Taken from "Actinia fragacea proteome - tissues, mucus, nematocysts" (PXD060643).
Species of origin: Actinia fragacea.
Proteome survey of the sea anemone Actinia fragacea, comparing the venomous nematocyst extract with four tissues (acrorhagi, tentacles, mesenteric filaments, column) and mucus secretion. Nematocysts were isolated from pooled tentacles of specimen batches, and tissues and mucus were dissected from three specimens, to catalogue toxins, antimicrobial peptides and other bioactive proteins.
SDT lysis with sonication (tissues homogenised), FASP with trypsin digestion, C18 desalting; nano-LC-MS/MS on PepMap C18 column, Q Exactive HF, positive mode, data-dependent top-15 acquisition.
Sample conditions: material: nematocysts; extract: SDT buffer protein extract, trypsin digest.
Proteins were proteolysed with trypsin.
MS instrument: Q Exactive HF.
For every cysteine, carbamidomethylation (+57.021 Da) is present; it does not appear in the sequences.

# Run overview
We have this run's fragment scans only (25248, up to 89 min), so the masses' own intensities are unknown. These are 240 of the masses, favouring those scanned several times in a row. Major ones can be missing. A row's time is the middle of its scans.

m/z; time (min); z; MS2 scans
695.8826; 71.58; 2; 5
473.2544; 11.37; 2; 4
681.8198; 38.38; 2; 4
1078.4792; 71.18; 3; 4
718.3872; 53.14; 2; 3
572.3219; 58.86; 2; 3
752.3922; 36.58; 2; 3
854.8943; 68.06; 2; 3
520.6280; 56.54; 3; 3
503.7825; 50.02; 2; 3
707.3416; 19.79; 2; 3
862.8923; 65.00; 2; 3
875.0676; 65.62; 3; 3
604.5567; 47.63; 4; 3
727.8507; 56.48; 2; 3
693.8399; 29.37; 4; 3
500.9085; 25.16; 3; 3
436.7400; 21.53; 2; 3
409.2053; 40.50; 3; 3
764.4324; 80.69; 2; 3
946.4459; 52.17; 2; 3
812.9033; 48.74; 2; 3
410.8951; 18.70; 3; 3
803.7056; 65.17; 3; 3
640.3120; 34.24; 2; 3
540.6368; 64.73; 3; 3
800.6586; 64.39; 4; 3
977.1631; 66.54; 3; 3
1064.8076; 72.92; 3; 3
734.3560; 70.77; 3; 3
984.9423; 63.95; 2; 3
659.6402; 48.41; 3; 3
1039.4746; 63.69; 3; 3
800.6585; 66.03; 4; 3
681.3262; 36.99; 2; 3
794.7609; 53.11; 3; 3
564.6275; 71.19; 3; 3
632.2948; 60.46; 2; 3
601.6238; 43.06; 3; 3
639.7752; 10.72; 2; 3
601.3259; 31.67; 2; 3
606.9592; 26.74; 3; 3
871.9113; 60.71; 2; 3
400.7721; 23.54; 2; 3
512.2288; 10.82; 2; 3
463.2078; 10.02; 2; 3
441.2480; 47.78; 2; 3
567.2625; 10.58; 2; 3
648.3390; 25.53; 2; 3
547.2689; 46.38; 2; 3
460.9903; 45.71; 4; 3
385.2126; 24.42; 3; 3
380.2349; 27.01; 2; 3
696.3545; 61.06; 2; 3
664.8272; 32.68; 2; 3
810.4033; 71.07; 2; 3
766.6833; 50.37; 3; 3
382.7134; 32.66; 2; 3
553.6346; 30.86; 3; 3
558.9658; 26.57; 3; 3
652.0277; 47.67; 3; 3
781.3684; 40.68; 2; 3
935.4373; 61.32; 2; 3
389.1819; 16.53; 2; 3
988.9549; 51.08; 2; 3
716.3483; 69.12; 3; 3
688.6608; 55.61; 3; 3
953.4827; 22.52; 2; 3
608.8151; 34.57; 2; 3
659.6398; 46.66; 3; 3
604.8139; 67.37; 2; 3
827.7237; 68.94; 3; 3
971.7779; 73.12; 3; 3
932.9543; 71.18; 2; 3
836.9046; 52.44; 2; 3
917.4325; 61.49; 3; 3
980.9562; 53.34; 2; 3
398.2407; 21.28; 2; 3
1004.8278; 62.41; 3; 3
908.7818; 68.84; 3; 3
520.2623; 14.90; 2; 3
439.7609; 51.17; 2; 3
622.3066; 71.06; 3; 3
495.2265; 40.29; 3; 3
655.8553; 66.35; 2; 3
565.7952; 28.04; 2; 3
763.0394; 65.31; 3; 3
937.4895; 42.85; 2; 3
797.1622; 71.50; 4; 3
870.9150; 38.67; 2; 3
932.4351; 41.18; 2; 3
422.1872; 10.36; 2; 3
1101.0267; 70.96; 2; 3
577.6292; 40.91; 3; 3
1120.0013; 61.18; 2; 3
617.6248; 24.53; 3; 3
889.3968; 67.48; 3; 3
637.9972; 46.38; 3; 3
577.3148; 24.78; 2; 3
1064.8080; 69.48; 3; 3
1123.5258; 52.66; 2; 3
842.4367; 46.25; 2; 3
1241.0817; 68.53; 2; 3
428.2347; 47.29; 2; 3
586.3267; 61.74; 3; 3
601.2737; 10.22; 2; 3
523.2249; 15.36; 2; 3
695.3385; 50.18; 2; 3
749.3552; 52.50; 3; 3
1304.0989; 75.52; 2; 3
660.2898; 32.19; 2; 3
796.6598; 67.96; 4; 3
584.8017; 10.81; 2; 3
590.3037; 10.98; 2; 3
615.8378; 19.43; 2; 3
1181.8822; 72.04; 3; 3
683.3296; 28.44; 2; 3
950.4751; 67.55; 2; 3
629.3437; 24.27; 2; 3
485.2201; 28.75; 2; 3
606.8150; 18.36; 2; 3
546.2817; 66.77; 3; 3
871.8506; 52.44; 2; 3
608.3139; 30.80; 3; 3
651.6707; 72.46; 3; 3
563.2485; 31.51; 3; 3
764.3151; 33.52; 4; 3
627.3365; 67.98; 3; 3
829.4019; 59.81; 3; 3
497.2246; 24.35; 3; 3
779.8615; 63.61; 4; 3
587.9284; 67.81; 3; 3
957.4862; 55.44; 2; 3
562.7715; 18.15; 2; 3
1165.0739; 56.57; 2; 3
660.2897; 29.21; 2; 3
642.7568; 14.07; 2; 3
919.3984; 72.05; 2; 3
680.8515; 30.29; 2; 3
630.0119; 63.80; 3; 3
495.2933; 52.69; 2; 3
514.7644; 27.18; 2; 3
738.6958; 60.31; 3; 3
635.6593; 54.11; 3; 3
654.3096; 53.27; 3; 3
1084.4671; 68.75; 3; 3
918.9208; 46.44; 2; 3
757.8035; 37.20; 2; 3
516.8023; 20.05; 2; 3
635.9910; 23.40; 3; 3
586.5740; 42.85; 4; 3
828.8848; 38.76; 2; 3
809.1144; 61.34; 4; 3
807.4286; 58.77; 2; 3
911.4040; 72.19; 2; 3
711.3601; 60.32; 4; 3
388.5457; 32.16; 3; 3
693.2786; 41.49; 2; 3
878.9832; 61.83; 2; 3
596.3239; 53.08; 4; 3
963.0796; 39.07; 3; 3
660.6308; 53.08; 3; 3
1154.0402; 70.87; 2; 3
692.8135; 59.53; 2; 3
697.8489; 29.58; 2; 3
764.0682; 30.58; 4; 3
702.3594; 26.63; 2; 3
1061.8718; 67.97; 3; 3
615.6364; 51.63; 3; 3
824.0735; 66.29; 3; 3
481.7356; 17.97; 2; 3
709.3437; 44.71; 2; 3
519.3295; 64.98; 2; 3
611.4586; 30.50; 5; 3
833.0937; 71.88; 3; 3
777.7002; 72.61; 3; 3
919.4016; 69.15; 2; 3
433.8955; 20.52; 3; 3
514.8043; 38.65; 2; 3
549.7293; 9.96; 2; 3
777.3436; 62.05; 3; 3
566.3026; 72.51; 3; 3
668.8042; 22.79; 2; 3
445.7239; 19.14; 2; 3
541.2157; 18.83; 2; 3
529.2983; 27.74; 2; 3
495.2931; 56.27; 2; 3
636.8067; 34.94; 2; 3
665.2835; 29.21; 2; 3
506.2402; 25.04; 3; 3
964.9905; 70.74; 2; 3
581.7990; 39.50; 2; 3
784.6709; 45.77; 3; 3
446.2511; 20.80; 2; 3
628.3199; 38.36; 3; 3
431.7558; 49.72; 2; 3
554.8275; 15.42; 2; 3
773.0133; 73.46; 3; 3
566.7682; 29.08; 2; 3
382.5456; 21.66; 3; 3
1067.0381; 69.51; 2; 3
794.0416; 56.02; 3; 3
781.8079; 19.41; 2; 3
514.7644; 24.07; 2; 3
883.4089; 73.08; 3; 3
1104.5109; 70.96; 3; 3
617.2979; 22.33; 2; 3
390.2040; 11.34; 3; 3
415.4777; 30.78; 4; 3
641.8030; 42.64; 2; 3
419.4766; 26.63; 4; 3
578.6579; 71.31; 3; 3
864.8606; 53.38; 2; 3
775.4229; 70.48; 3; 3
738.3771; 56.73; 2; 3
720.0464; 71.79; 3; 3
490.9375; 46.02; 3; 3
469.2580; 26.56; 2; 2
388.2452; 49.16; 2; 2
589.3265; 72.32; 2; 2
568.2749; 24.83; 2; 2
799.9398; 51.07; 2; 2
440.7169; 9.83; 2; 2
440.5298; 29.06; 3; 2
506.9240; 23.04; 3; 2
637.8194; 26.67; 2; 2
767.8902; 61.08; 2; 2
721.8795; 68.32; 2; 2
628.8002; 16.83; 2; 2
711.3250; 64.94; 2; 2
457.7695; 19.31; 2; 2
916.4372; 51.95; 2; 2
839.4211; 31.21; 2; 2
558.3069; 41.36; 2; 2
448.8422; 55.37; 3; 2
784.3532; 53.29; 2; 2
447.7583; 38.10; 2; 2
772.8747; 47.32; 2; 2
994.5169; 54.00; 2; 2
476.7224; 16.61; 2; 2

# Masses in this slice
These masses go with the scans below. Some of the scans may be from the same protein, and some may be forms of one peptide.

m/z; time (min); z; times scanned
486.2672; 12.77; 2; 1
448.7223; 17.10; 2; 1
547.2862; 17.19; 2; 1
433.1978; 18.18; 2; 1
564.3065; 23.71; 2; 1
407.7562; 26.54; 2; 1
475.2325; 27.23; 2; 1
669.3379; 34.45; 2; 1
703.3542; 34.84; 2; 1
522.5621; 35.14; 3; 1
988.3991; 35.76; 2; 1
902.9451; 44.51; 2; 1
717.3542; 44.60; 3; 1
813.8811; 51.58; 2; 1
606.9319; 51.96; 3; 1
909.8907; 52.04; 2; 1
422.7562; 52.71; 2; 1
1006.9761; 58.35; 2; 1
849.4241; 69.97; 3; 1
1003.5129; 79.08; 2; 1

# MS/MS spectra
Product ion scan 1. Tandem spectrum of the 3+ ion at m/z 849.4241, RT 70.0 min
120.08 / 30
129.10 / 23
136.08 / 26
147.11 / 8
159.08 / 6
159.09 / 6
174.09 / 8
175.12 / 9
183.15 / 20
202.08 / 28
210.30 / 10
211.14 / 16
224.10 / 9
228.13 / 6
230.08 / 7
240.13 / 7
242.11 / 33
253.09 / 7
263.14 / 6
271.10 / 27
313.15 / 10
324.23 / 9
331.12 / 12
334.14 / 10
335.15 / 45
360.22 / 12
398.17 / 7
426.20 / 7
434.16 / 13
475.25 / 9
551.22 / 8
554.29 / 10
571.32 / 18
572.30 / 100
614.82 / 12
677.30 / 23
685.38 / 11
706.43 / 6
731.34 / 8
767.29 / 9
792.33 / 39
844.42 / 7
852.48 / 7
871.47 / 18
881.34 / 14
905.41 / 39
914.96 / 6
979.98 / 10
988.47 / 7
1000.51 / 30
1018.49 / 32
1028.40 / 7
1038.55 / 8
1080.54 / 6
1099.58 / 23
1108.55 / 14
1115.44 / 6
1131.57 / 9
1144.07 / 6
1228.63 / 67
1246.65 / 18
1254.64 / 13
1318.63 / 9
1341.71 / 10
Candidate: ASTAGSLMNDEKLPILIDNLDCR (99%)
Protein: Deleted in malignant brain tumors 1 protein-like (LOC116301324, A0A6P8IHA4, Actinia tenebrosa)
Peak annotations: {"1228.63": "y(10)", "335.15": "y(2)", "792.33": "y(6)", "905.41": "y(7)", "242.11": "b(3)-H2O", "1018.49": "y(8)", "677.30": "y(5)", "1108.55": "y(19)^2+", "614.82": "y(10)^2+", "313.15": "b(4)-H2O", "1341.71": "y(11)", "979.98": "y(16)^2+", "324.23": "int. LPI", "1131.57": "y(9)", "1318.63": "b(13)", "175.12": "y(1)", "159.08": "b(2)", "1144.07": "y(20)^2+"}

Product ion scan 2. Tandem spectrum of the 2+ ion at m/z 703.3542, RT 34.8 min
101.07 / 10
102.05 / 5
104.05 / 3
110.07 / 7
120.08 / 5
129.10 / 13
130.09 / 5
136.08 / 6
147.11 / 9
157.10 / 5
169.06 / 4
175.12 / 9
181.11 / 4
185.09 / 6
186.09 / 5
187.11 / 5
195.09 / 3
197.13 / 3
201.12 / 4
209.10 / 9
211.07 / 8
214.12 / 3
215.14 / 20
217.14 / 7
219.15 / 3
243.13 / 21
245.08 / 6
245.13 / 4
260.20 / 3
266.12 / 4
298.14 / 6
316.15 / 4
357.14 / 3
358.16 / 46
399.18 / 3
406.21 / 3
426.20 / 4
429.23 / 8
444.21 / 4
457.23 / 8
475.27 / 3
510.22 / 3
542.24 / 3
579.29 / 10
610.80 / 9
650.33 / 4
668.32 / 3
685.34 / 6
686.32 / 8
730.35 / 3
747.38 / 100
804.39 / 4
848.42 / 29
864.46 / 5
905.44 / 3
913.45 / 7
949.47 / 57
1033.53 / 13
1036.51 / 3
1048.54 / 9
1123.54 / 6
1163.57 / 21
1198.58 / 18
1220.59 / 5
Candidate: LEDVTTPAPYSGR (99%)
Protein: Deleted in malignant brain tumors 1 protein-like (LOC116301324, A0A6P8IHA4, Actinia tenebrosa)
Peak annotations: {"747.38": "y(7)", "949.47": "y(9)", "358.16": "b(3)", "848.42": "y(8)", "243.13": "b(2)", "1163.57": "y(11)", "215.14": "a(2)", "579.29": "y(5)", "1048.54": "y(10)", "175.12": "y(1)", "429.23": "a(4)", "457.23": "b(4)", "136.08": "imm(Y)", "298.14": "int. DVT-H2O", "245.08": "int. ED", "102.05": "imm(E)", "650.33": "y(6)", "316.15": "int. DVT", "201.12": "int. VT", "730.35": "y(7)-NH3"}

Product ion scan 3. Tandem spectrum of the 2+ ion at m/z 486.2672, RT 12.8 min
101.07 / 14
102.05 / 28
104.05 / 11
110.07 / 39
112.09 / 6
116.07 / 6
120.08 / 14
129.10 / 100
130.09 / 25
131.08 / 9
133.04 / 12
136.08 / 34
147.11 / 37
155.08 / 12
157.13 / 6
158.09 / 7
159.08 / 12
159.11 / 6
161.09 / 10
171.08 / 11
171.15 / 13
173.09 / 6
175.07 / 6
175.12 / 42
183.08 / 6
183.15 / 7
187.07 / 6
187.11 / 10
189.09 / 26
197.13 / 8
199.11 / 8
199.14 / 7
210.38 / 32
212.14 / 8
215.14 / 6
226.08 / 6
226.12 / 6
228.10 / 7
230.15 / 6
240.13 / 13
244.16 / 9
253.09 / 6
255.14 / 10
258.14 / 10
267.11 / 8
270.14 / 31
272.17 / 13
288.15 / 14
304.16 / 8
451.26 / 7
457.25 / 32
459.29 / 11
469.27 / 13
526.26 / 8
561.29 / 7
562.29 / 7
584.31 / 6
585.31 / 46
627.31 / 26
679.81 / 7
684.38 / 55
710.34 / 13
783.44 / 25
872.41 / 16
Candidate: TSVVQGQPR (99%)
Protein: serine C-palmitoyltransferase (LOC116296392, A0A6P8HY44, Actinia tenebrosa)
Peak annotations: {"684.38": "y(6)", "585.31": "y(5)", "175.12": "y(1)", "457.25": "y(4)", "270.14": "b(3)-H2O", "189.09": "b(2)", "783.44": "y(7)", "288.15": "b(3)", "101.07": "imm(Q)", "272.17": "y(2)", "171.08": "b(2)-H2O", "161.09": "a(2)", "255.14": "y(2)-NH3", "158.09": "y(1)-NH3", "112.09": "imm(R-NH3)"}

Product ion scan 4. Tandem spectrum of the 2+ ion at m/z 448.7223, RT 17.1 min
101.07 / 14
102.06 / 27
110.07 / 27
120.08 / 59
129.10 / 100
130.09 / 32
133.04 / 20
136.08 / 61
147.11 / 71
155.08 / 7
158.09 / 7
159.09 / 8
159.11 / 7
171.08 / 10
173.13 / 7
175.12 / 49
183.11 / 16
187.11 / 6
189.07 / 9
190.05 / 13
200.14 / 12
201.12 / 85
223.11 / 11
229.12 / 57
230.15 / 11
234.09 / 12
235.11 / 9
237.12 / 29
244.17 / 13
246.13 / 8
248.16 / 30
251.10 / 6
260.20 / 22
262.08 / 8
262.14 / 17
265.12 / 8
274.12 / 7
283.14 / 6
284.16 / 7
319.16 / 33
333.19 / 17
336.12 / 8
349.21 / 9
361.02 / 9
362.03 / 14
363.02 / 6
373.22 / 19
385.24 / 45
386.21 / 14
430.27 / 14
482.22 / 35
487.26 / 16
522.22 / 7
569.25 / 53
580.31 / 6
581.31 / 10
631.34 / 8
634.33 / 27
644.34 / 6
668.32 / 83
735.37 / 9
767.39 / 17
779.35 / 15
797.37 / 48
Candidate: VEVSYGDK (99%)
Protein: Deleted in malignant brain tumors 1 protein-like (LOC116301324, A0A6P8IHA4, Actinia tenebrosa)
Peak annotations: {"129.10": "y(1)-H2O", "201.12": "a(2)", "668.32": "y(6)", "147.11": "y(1)", "136.08": "imm(Y)", "229.12": "b(2)", "569.25": "y(5)", "797.37": "y(7)", "482.22": "y(4)", "319.16": "y(3)", "130.09": "y(1)-NH3", "102.06": "imm(E)", "262.14": "y(2)", "779.35": "y(7)-H2O", "223.11": "int. SY-CO", "336.12": "int. YGD", "159.11": "int. VS-CO", "251.10": "int. SY", "187.11": "int. VS"}

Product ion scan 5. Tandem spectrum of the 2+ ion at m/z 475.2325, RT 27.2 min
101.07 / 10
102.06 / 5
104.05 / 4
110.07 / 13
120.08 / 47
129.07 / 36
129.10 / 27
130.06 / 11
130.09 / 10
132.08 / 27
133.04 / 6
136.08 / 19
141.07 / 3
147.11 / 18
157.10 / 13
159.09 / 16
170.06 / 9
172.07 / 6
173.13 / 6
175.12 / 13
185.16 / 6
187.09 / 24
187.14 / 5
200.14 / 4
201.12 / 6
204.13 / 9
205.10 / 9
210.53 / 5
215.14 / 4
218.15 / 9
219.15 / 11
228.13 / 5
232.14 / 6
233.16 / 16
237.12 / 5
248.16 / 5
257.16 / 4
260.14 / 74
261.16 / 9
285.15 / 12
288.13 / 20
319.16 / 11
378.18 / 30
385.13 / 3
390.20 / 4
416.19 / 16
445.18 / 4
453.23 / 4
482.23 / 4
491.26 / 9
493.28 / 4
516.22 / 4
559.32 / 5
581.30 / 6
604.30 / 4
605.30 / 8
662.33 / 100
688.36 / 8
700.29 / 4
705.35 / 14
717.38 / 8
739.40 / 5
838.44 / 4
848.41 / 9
Candidate: TWGNICAK (99%)
Protein: Deleted in malignant brain tumors 1 protein-like (LOC116301324, A0A6P8IHA4, Actinia tenebrosa)
Peak annotations: {"662.33": "y(6)", "260.14": "a(2)", "378.18": "y(3)", "129.10": "y(1)-H2O", "288.13": "b(2)", "147.11": "y(1)", "159.09": "imm(W)", "416.19": "y(7)-NH3^2+", "285.15": "int. GNI", "130.09": "y(1)-NH3", "491.26": "y(4)", "848.41": "y(7)", "218.15": "y(2)", "605.30": "y(5)", "133.04": "imm(C(cam))", "201.12": "y(2)-NH3", "200.14": "y(2)-H2O", "445.18": "int. GNIC"}

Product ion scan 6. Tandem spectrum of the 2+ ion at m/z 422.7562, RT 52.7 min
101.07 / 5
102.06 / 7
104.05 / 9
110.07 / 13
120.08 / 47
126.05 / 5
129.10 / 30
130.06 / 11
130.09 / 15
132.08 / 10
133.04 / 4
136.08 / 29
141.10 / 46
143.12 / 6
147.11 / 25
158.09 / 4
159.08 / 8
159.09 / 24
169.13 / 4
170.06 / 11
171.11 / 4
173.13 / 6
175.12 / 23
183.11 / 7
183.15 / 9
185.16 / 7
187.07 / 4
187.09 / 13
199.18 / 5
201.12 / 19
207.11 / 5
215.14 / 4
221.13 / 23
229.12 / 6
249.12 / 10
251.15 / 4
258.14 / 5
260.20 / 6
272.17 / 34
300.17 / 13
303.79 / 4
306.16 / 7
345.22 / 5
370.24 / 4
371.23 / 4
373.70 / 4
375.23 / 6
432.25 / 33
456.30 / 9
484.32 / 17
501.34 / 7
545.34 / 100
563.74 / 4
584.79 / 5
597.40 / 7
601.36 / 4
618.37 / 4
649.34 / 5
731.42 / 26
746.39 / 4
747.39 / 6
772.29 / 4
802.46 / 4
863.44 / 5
Candidate: IWISGLR (98%)
Protein: a variant or close relative of Deleted in malignant brain tumors 1 protein-like (LOC116301324, A0A6P8IHA4, Actinia tenebrosa)
Peak annotations: {"545.34": "y(5)", "272.17": "a(2)", "432.25": "y(4)", "731.42": "y(6)", "159.09": "imm(W)", "175.12": "y(1)", "300.17": "b(2)", "258.14": "int. ISG", "345.22": "y(3)", "371.23": "int. ISGL", "158.09": "y(1)-NH3"}

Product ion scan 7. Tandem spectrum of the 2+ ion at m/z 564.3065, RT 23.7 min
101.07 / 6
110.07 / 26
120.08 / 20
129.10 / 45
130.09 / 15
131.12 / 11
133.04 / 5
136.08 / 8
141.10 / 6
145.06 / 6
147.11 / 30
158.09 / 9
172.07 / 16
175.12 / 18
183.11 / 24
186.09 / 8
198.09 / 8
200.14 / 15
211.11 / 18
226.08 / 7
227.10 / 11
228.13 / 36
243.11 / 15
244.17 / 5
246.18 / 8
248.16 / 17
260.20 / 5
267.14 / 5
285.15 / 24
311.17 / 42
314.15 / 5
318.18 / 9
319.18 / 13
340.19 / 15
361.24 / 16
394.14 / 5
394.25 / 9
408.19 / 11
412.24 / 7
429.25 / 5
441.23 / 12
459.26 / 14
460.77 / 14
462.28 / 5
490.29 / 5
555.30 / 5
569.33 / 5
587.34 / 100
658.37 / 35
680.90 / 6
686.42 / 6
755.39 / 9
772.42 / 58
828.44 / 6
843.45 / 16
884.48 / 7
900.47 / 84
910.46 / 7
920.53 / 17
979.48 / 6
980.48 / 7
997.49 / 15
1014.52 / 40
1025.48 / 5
Candidate: INGANAPELTK (99%)
Protein: Glutaredoxin-3-like (LOC116308978, A0A6P8JCN5, Actinia tenebrosa)
Peak annotations: {"587.34": "y(5)", "900.47": "y(9)", "772.42": "y(7)", "129.10": "y(1)-H2O", "1014.52": "y(10)", "228.13": "b(2)", "658.37": "y(6)", "147.11": "y(1)", "285.15": "b(3)", "211.11": "b(2)-NH3", "248.16": "y(2)", "843.45": "y(8)", "361.24": "y(3)", "172.07": "int. NG", "130.09": "y(1)-NH3", "200.14": "a(2)", "997.49": "y(10)-NH3", "243.11": "int. NGA", "340.19": "int. PEL", "441.23": "int. PELT", "227.10": "int. PE", "158.09": "int. AN-CO", "755.39": "y(7)-NH3", "186.09": "int. AN", "569.33": "y(5)-H2O", "555.30": "prec-H2O^2+", "490.29": "y(4)", "267.14": "b(3)-H2O", "314.15": "int. GANA"}

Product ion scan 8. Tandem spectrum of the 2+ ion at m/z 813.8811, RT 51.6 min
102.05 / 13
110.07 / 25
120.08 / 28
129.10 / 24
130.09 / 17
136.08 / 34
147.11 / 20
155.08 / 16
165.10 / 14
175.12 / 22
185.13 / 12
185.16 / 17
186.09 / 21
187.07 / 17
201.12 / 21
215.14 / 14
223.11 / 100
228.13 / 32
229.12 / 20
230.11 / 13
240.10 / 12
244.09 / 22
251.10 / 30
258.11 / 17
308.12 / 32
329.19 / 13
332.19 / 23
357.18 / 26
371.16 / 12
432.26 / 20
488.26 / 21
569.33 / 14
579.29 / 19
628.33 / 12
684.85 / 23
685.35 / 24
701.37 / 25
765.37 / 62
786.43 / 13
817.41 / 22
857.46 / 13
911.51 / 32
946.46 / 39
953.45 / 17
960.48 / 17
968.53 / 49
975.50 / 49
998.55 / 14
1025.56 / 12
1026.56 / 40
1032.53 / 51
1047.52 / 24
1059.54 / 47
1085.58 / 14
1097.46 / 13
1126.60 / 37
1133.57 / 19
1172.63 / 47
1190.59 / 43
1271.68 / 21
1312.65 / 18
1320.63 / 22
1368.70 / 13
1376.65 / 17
Candidate: SYGEGTGPIWM[Oxidation]SGLR (99%)
Protein: Deleted in malignant brain tumors 1 protein-like (LOC116301324, A0A6P8IHA4, Actinia tenebrosa)
Peak annotations: {"223.11": "a(2)", "765.37": "y(6)", "1032.53": "y(9)", "975.50": "y(8)", "968.53": "y(9)-CH4SO", "1190.59": "y(11)", "1126.60": "y(11)-CH4SO", "136.08": "imm(Y)", "911.51": "y(8)-CH4SO", "308.12": "b(3)", "251.10": "b(2)", "701.37": "y(6)-CH4SO", "244.09": "int. GEG", "175.12": "y(1)", "488.26": "y(8)^2+", "432.26": "y(4)", "579.29": "y(5)", "1133.57": "y(10)", "1376.65": "y(13)", "102.05": "imm(E)"}
Apparently also in the isolation window: GAVEVLLENNASVNAK/2 at m/z 814.44, with y(1) 147.11, b(3) 228.13, y(3) 332.19, b(4) 357.18, b(6) 569.33, y(8) 817.41, y(9) 946.46, y(10) 1059.54, y(11) 1172.63

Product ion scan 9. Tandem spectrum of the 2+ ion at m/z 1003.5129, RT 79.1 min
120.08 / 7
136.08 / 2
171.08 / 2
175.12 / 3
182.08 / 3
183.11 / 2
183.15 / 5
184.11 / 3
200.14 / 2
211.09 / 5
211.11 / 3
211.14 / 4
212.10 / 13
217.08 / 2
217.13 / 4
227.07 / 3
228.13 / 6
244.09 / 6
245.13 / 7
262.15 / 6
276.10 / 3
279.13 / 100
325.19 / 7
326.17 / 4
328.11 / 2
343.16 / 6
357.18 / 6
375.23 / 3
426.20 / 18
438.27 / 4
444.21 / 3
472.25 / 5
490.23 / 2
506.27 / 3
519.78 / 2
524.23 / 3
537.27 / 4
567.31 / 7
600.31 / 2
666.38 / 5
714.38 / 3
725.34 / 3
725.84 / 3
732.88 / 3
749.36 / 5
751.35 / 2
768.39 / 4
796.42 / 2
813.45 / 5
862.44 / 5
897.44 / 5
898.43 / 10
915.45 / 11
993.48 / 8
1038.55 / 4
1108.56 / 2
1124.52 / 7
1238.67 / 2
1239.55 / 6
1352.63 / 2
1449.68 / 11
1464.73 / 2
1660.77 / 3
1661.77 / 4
Candidate: QVTDPLNFPILNEVFPY (98%)
Protein: Proline and serine-rich protein 1-like (LOC116294543, A0A6P8HS84, Actinia tenebrosa)
Peak annotations: {"279.13": "y(2)", "426.20": "y(3)", "915.45": "b(8)", "898.43": "b(8)-NH3", "120.08": "imm(F)", "567.31": "int. PILNE", "325.19": "int. PLN", "245.13": "int. FP", "228.13": "b(2)", "357.18": "int. LNE", "244.09": "int. NE", "343.16": "int. NEV", "666.38": "int. PILNEV", "472.25": "int. PLNF", "897.44": "b(8)-H2O", "183.15": "int. PL-CO", "211.14": "int. PL", "326.17": "int. DPL", "438.27": "int. PILN", "768.39": "b(7)", "217.13": "int. FP-CO", "524.23": "b(5)-NH3", "444.21": "b(4)", "211.11": "b(2)-NH3", "182.08": "y(1)", "1464.73": "b(13)-NH3", "1238.67": "b(11)", "200.14": "a(2)", "136.08": "imm(Y)", "490.23": "int. NEVF", "751.35": "b(7)-NH3", "217.08": "int. TD", "1108.56": "b(10)-NH3"}

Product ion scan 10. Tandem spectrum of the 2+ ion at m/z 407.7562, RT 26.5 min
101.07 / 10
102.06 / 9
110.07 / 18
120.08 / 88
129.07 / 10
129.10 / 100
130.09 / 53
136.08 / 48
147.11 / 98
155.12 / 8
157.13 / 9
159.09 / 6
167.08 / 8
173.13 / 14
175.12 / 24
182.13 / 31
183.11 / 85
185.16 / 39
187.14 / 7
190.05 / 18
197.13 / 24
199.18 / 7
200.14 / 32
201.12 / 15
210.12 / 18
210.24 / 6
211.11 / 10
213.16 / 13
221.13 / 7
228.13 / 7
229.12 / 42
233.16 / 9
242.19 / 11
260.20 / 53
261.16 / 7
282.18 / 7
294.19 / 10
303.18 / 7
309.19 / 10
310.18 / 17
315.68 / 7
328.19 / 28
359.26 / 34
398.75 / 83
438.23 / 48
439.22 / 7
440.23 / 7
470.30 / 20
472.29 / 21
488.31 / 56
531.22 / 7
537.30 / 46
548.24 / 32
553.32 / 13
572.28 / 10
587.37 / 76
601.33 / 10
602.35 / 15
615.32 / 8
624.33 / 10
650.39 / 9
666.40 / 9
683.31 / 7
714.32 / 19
Candidate: QVVEVLK (99%)
Protein: Glutaredoxin-3-like (LOC116308978, A0A6P8JCN5, Actinia tenebrosa)
Peak annotations: {"129.10": "y(1)-H2O", "147.11": "y(1)", "398.75": "prec-H2O^2+", "587.37": "y(5)", "488.31": "y(4)", "260.20": "y(2)", "130.09": "y(1)-NH3", "438.23": "b(4)-H2O", "537.30": "b(5)-H2O", "229.12": "int. VE", "185.16": "int. VL-CO", "359.26": "y(3)", "200.14": "a(2)", "328.19": "int. VVE", "470.30": "y(4)-H2O", "210.12": "b(2)-H2O", "310.18": "b(3)-NH3", "201.12": "int. VE-CO", "213.16": "int. VL", "242.19": "y(2)-H2O", "294.19": "y(5)^2+", "101.07": "a(1)", "309.19": "b(3)-H2O", "211.11": "b(2)-NH3", "102.06": "imm(E)", "650.39": "b(6)-H2O", "439.22": "b(4)-NH3", "228.13": "b(2)"}

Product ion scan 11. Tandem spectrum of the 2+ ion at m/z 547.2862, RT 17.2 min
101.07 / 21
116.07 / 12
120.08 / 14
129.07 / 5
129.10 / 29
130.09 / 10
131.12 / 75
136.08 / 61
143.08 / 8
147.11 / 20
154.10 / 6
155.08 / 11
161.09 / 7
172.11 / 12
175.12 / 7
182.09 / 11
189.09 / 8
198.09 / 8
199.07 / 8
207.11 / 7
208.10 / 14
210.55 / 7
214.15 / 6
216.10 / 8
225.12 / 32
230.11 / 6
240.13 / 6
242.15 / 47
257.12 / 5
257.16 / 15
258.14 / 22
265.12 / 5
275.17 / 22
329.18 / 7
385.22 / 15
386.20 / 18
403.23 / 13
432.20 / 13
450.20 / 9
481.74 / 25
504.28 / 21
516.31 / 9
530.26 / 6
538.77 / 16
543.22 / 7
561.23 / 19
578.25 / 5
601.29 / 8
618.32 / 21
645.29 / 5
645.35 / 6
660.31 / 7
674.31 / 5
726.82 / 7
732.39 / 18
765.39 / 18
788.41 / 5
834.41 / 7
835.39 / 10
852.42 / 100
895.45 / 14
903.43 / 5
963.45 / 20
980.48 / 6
Candidate: LQSFNTQQK (99%)
Protein: Deleted in malignant brain tumors 1 protein-like (LOC116301324, A0A6P8IHA4, Actinia tenebrosa)
Peak annotations: {"852.42": "y(7)", "242.15": "b(2)", "225.12": "b(2)-NH3", "129.10": "y(1)-H2O", "481.74": "y(8)-H2O^2+", "275.17": "y(2)", "258.14": "y(2)-NH3", "618.32": "y(5)", "504.28": "y(4)", "101.07": "imm(Q)", "147.11": "y(1)", "963.45": "y(8)-NH3", "386.20": "y(3)-NH3", "765.39": "y(6)", "538.77": "prec-NH3^2+", "257.16": "y(2)-H2O", "385.22": "y(3)-H2O", "120.08": "imm(F)", "403.23": "y(3)", "835.39": "y(7)-NH3", "130.09": "y(1)-NH3", "450.20": "int. SFNT", "216.10": "int. QS", "198.09": "int. QS-H2O", "601.29": "y(5)-NH3", "834.41": "y(7)-H2O", "329.18": "b(3)", "980.48": "y(8)", "214.15": "a(2)", "230.11": "int. TQ", "257.12": "int. QQ", "674.31": "b(6)-NH3"}
Apparently also in the isolation window: STYEEQDKVEPCR/3 at m/z 547.58, with y(1) 175.12, b(2) 189.09, y(3) 432.20, y(5) 660.31, y(6) 788.41, y(7) 903.43

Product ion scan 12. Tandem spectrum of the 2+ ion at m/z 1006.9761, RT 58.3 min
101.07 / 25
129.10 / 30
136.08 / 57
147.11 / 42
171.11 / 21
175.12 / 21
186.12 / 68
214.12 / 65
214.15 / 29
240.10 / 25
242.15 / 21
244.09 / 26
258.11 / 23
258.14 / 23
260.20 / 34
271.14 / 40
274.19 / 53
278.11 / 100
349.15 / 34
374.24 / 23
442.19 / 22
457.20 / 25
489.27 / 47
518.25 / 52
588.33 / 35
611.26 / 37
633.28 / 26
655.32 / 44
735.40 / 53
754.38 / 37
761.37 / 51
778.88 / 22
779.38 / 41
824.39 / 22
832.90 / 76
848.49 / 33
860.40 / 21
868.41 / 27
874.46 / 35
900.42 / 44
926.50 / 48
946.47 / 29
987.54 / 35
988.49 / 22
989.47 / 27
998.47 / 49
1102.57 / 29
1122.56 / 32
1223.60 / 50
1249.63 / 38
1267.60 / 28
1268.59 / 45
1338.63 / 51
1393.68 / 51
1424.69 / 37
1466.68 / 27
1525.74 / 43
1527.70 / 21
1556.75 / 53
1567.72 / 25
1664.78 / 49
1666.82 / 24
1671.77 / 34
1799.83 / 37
Candidate: NVGADYGSFDILKDDEVR (90%)
Protein: Glutaredoxin-3-like (LOC116308978, A0A6P8JCN5, Actinia tenebrosa)
Peak annotations: {"186.12": "a(2)", "214.12": "b(2)", "136.08": "imm(Y)", "274.19": "y(2)", "1556.75": "y(13)", "518.25": "y(4)", "1393.68": "y(12)", "761.37": "y(6)", "489.27": "int. FDIL", "900.42": "y(16)^2+", "779.38": "y(13)^2+ 13C", "271.14": "b(3)", "1249.63": "y(10)", "1799.83": "y(16)", "874.46": "y(7)", "987.54": "y(8)", "1671.77": "y(14)", "1102.57": "y(9)", "633.28": "y(5)", "244.09": "int. GAD", "457.20": "b(5)", "778.88": "y(13)^2+", "175.12": "y(1)"}

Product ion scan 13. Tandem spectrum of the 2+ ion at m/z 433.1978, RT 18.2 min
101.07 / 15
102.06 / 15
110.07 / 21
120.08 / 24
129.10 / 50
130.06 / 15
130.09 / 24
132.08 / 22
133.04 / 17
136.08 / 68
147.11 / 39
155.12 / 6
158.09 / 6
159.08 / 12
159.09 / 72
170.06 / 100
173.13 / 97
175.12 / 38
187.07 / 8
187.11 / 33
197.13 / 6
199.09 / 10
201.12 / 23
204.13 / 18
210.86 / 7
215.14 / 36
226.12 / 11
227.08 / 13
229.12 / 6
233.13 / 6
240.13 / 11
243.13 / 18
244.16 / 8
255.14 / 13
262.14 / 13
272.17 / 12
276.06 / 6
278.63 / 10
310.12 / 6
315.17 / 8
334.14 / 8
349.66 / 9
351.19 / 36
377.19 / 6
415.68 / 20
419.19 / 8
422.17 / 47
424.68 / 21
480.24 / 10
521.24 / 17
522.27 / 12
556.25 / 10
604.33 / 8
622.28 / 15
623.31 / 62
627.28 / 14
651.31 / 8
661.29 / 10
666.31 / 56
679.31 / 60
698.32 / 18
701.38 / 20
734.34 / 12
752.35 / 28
Candidate: WGTVCDK (99%)
Protein: Deleted in malignant brain tumors 1 protein-like (LOC116301324, A0A6P8IHA4, Actinia tenebrosa)
Peak annotations: {"159.09": "imm(W)", "679.31": "y(6)", "129.10": "y(1)-H2O", "422.17": "y(3)", "147.11": "y(1)", "130.09": "y(1)-NH3", "424.68": "prec-NH3^2+", "133.04": "imm(C(cam))", "521.24": "y(4)", "622.28": "y(5)", "262.14": "y(2)", "661.29": "y(6)-H2O"}

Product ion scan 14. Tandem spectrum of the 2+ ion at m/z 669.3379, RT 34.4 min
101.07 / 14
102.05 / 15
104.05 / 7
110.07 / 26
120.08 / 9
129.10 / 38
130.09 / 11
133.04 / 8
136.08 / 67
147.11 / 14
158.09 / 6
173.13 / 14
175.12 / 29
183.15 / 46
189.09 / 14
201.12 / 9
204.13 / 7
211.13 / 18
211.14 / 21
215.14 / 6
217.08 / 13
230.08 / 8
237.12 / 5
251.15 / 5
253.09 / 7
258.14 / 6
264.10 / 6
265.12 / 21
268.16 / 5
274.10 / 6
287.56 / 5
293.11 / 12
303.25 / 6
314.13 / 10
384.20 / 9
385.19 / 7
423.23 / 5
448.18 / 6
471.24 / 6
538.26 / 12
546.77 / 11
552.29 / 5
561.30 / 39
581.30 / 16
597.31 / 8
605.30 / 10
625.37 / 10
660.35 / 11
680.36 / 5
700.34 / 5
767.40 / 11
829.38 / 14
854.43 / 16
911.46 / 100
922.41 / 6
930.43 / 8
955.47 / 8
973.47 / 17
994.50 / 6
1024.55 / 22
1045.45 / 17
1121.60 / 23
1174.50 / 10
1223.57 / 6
Candidate: SEPIGSSVGYSVR (99%)
Protein: RNA helicase (LOC116308133, A0A6P8J9D9, Actinia tenebrosa)
Peak annotations: {"911.46": "y(9)", "136.08": "imm(Y)", "183.15": "int. PI-CO", "561.30": "y(11)^2+", "175.12": "y(1)", "1121.60": "y(11)", "1024.55": "y(10)", "211.14": "int. PI", "854.43": "y(8)", "581.30": "y(5)", "102.05": "imm(E)", "189.09": "a(2)", "217.08": "b(2)", "767.40": "y(7)", "314.13": "b(3)", "384.20": "y(7)^2+", "258.14": "int. IGS", "158.09": "y(1)-NH3", "680.36": "y(6)", "268.16": "int. PIG", "552.29": "y(11)-H2O^2+"}

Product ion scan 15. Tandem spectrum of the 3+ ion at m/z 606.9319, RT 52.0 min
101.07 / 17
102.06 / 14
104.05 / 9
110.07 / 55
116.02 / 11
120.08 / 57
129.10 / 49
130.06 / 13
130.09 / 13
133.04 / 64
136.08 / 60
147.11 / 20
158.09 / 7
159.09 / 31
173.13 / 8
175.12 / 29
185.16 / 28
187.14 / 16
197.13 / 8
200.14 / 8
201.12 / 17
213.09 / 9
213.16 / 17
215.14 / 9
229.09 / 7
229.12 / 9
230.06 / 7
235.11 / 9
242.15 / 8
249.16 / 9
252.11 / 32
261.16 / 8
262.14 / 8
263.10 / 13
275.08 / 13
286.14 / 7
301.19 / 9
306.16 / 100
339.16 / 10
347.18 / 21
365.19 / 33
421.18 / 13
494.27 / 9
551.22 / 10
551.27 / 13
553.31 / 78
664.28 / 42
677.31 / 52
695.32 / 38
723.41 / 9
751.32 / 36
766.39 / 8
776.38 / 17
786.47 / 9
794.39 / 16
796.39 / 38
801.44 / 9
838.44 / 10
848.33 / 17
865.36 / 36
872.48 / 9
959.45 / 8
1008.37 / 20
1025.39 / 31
Candidate: HNIWGSVCNSGWDMR (99%)
Protein: a variant or close relative of Deleted in malignant brain tumors 1 protein-like (LOC116301324, A0A6P8IHA4, Actinia tenebrosa)
Peak annotations: {"306.16": "y(2)", "133.04": "imm(C(cam))", "110.07": "imm(H)", "677.31": "b(6)-H2O", "664.28": "y(5)", "695.32": "b(6)", "865.36": "y(7)", "751.32": "y(6)", "365.19": "b(3)", "252.11": "b(2)", "159.09": "imm(W)", "1025.39": "y(8)", "175.12": "y(1)", "347.18": "b(3)-H2O", "1008.37": "y(8)-NH3", "776.38": "b(7)-H2O", "848.33": "y(7)-NH3", "794.39": "b(7)", "551.27": "b(4)", "421.18": "y(3)", "275.08": "int. CN", "339.16": "b(6)-H2O^2+", "104.05": "imm(M)", "766.39": "a(7)", "158.09": "y(1)-NH3"}

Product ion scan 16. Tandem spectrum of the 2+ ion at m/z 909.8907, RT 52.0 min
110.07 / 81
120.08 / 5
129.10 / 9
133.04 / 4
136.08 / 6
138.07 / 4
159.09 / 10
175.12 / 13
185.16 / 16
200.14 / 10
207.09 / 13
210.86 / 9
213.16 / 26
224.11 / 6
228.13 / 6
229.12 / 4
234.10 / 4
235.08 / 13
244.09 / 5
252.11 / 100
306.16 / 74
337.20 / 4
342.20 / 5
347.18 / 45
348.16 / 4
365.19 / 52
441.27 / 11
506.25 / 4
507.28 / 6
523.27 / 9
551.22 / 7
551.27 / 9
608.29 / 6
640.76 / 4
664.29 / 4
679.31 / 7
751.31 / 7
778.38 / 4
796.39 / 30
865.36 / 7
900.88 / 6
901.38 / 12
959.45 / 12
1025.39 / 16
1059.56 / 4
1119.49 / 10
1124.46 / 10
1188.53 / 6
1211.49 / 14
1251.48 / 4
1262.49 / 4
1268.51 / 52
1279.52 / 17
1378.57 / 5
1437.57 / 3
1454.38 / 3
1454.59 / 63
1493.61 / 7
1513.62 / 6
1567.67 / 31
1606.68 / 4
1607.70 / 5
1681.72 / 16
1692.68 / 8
The same neutral mass as scan 15, at another charge and at about the same time. Recurring here: scan 15's b(3), b(4), y(1), y(2), y(5), y(6), y(7) and y(8).
Candidate: HNIWGSVCNSGWDMR (99%)
Protein: a variant or close relative of Deleted in malignant brain tumors 1 protein-like (LOC116301324, A0A6P8IHA4, Actinia tenebrosa)
Peak annotations: {"252.11": "b(2)", "110.07": "imm(H)", "306.16": "y(2)", "1454.59": "y(12)", "1268.51": "y(11)", "365.19": "b(3)", "347.18": "b(3)-H2O", "1567.67": "y(13)", "1681.72": "y(14)", "1025.39": "y(8)", "1211.49": "y(10)", "235.08": "b(2)-NH3", "175.12": "y(1)", "901.38": "prec-NH3^2+", "1124.46": "y(9)", "200.14": "int. NI-CO", "159.09": "imm(W)", "551.27": "b(4)", "523.27": "a(4)", "865.36": "y(7)", "751.31": "y(6)", "228.13": "int. NI", "1513.62": "b(13)", "224.11": "a(2)", "608.29": "b(5)", "900.88": "prec-H2O^2+", "348.16": "b(3)-NH3", "664.29": "y(5)", "133.04": "imm(C(cam))", "1251.48": "y(11)-NH3", "234.10": "b(2)-H2O", "337.20": "a(3)", "1437.57": "y(12)-NH3"}

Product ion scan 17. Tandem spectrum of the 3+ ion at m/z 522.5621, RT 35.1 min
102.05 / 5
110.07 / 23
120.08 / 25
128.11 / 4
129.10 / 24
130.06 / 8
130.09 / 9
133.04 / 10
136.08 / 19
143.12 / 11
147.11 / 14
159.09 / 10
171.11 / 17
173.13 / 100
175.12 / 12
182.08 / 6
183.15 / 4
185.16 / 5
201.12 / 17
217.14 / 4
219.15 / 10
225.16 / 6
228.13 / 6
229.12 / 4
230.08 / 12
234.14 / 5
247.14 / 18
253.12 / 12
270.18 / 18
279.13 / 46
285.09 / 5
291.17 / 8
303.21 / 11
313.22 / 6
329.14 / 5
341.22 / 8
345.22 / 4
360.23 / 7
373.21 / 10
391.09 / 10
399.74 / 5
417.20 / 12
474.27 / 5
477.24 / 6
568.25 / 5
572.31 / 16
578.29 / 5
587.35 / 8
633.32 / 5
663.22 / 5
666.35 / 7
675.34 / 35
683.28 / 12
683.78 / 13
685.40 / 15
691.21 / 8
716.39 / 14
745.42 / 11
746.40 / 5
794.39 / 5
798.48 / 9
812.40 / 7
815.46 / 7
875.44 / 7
Candidate: SLDDCYHPAW[Oxidation]GTK (70%)
Protein: a variant or close relative of Deleted in malignant brain tumors 1 protein-like (LOC116301324, A0A6P8IHA4, Actinia tenebrosa), if the peptide is right
Peak annotations: {"173.13": "a(2)", "675.34": "y(6)", "129.10": "y(1)-H2O", "110.07": "imm(H)", "136.08": "imm(Y)", "201.12": "b(2)", "147.11": "y(1)", "683.78": "y(11)^2+ 13C", "683.28": "y(11)^2+", "391.09": "int. DDC", "159.09": "imm(W)", "133.04": "imm(C(cam))", "130.09": "y(1)-NH3", "812.40": "y(7)", "568.25": "y(9)^2+", "578.29": "y(5)", "794.39": "y(7)-H2O"}

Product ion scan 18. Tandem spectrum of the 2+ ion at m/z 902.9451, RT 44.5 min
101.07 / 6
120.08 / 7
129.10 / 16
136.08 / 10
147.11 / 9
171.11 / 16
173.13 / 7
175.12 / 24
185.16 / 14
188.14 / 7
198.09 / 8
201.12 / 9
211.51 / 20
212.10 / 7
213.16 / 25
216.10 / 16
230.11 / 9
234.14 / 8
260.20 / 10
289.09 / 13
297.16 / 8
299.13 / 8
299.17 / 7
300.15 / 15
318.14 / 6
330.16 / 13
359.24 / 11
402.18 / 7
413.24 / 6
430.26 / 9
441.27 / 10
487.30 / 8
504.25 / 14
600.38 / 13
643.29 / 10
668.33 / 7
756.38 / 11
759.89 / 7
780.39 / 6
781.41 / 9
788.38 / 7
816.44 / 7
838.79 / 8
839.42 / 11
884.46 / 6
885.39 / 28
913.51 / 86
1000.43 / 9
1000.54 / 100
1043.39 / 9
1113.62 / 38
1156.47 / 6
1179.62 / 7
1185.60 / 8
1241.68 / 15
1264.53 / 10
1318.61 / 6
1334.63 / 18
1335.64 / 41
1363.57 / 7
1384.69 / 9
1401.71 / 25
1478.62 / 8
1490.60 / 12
Candidate: SSTQCQLSPSEIQAIR (99%)
Protein: Nucleolar protein 4-like isoform X1 (LOC116288926, A0A6P8HGE1, Actinia tenebrosa)
Peak annotations: {"1000.54": "y(9)", "913.51": "y(8)", "1113.62": "y(10)", "1401.71": "y(12)", "175.12": "y(1)", "1241.68": "y(11)", "600.38": "y(5)", "330.16": "int. SEI", "359.24": "y(3)", "756.38": "y(13)-H2O^2+", "1384.69": "y(12)-NH3", "487.30": "y(4)", "402.18": "int. CQL", "816.44": "y(7)", "101.07": "imm(Q)"}

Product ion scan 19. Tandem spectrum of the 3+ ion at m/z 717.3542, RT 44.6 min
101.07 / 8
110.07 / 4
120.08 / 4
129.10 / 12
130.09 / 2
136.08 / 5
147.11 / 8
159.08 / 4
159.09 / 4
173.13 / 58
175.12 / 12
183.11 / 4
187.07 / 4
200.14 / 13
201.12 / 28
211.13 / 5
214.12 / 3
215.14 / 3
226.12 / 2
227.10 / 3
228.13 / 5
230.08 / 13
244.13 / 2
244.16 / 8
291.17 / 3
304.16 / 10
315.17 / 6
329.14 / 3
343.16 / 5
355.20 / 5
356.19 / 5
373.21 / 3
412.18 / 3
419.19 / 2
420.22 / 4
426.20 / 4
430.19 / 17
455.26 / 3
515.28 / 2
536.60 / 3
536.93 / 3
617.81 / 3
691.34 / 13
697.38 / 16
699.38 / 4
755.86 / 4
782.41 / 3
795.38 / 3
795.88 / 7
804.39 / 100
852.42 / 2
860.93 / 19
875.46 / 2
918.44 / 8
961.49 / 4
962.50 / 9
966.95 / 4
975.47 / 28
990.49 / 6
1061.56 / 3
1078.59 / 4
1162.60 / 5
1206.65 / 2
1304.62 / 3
Candidate: TVNDIPEGYYQAPLREER (90%)
Protein: Deleted in malignant brain tumors 1 protein-like (LOC116301324, A0A6P8IHA4, Actinia tenebrosa)
Peak annotations: {"804.39": "y(13)^2+", "173.13": "a(2)", "975.47": "y(16)^2+", "201.12": "b(2)", "860.93": "y(14)^2+", "430.19": "b(4)", "691.34": "y(11)^2+", "230.08": "int. ND", "175.12": "y(1)", "304.16": "y(2)", "918.44": "y(15)^2+", "101.07": "imm(Q)", "795.88": "y(13)-NH3^2+", "315.17": "b(3)", "136.08": "imm(Y)", "343.16": "int. NDI", "183.11": "b(2)-H2O", "159.08": "int. EG-CO", "187.07": "int. EG", "966.95": "y(16)-NH3^2+", "755.86": "y(12)^2+", "412.18": "b(4)-H2O", "782.41": "y(6)-NH3", "329.14": "int. VND", "227.10": "int. PE", "795.38": "y(13)-H2O^2+", "214.12": "int. VN", "852.42": "y(14)-NH3^2+"}

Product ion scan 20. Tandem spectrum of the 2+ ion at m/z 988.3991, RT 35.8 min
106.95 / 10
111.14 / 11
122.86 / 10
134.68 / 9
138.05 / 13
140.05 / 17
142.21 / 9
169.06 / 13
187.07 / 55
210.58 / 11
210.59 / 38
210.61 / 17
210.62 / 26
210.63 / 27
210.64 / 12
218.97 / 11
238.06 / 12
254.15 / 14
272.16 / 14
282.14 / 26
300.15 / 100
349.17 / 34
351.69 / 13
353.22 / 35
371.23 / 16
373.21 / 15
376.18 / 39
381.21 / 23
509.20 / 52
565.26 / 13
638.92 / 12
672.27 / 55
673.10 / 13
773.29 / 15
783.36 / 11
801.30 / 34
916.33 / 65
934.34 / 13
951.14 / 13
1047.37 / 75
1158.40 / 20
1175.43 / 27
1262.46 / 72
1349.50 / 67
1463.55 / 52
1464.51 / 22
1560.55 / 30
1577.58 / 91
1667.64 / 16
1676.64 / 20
Candidate: EGLVNNSSQMDEYCSDK (90%)
Protein: Ras-related protein Rab (LOC116290082, A0A6P8HJR0, Actinia tenebrosa)
Peak annotations: {"300.15": "b(3)", "1577.58": "y(13)", "1047.37": "y(8)", "1262.46": "y(10)", "1349.50": "y(11)", "916.33": "y(7)", "187.07": "b(2)", "672.27": "y(5)", "1463.55": "y(12)", "509.20": "y(4)", "801.30": "y(6)", "349.17": "y(3)", "1560.55": "y(13)-NH3", "1175.43": "y(9)", "282.14": "b(3)-H2O", "381.21": "b(4)-H2O", "1158.40": "y(9)-NH3", "1676.64": "y(14)", "272.16": "a(3)", "169.06": "b(2)-H2O", "783.36": "b(8)-H2O"}

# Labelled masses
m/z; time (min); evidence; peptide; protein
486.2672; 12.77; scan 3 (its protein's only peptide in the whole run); TSVVQGQPR; serine C-palmitoyltransferase (A0A6P8HY44) (rests on one peptide)
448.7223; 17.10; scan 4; VEVSYGDK; Deleted in malignant brain tumors 1 protein-like (A0A6P8IHA4)
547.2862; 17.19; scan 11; LQSFNTQQK; Deleted in malignant brain tumors 1 protein-like (A0A6P8IHA4)
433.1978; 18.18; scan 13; WGTVCDK; Deleted in malignant brain tumors 1 protein-like (A0A6P8IHA4)
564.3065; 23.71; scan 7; INGANAPELTK; Glutaredoxin-3-like (A0A6P8JCN5)
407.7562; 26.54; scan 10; QVVEVLK; Glutaredoxin-3-like (A0A6P8JCN5)
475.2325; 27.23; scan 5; TWGNICAK; Deleted in malignant brain tumors 1 protein-like (A0A6P8IHA4)
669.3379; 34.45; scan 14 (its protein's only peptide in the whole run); SEPIGSSVGYSVR; RNA helicase (A0A6P8J9D9) (rests on one peptide)
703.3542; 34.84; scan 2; LEDVTTPAPYSGR; Deleted in malignant brain tumors 1 protein-like (A0A6P8IHA4)
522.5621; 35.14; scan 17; SLDDCYHPAW[Oxidation]GTK (uncertain); a variant or close relative of Deleted in malignant brain tumors 1 protein-like (A0A6P8IHA4), if the peptide is right
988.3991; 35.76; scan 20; EGLVNNSSQMDEYCSDK; Ras-related protein Rab (A0A6P8HJR0)
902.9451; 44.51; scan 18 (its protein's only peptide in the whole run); SSTQCQLSPSEIQAIR; Nucleolar protein 4-like isoform X1 (A0A6P8HGE1) (rests on one peptide)
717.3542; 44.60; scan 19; TVNDIPEGYYQAPLREER; Deleted in malignant brain tumors 1 protein-like (A0A6P8IHA4)
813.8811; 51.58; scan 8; SYGEGTGPIWM[Oxidation]SGLR; Deleted in malignant brain tumors 1 protein-like (A0A6P8IHA4)
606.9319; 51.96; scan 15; HNIWGSVCNSGWDMR; a variant or close relative of Deleted in malignant brain tumors 1 protein-like (A0A6P8IHA4)
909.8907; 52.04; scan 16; HNIWGSVCNSGWDMR; a variant or close relative of Deleted in malignant brain tumors 1 protein-like (A0A6P8IHA4)
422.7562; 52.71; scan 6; IWISGLR; a variant or close relative of Deleted in malignant brain tumors 1 protein-like (A0A6P8IHA4)
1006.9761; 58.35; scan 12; NVGADYGSFDILKDDEVR; Glutaredoxin-3-like (A0A6P8JCN5)
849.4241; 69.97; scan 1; ASTAGSLMNDEKLPILIDNLDCR; Deleted in malignant brain tumors 1 protein-like (A0A6P8IHA4)
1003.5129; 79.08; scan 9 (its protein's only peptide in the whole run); QVTDPLNFPILNEVFPY; Proline and serine-rich protein 1-like (A0A6P8HS84) (rests on one peptide)

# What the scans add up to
- Scans 1, 2, 4, 5, 6, 8, 11, 13, 15, 16 and 19: 10 peptides of Deleted in malignant brain tumors 1 protein-like (LOC116301324, A0A6P8IHA4, Actinia tenebrosa) or of its close relatives. Scan 17 may belong here too.
- Scans 7, 10 and 12: 3 peptides of Glutaredoxin-3-like (LOC116308978, A0A6P8JCN5, Actinia tenebrosa). These scans cover residues 112-122 and 176-200 of its 349 residues.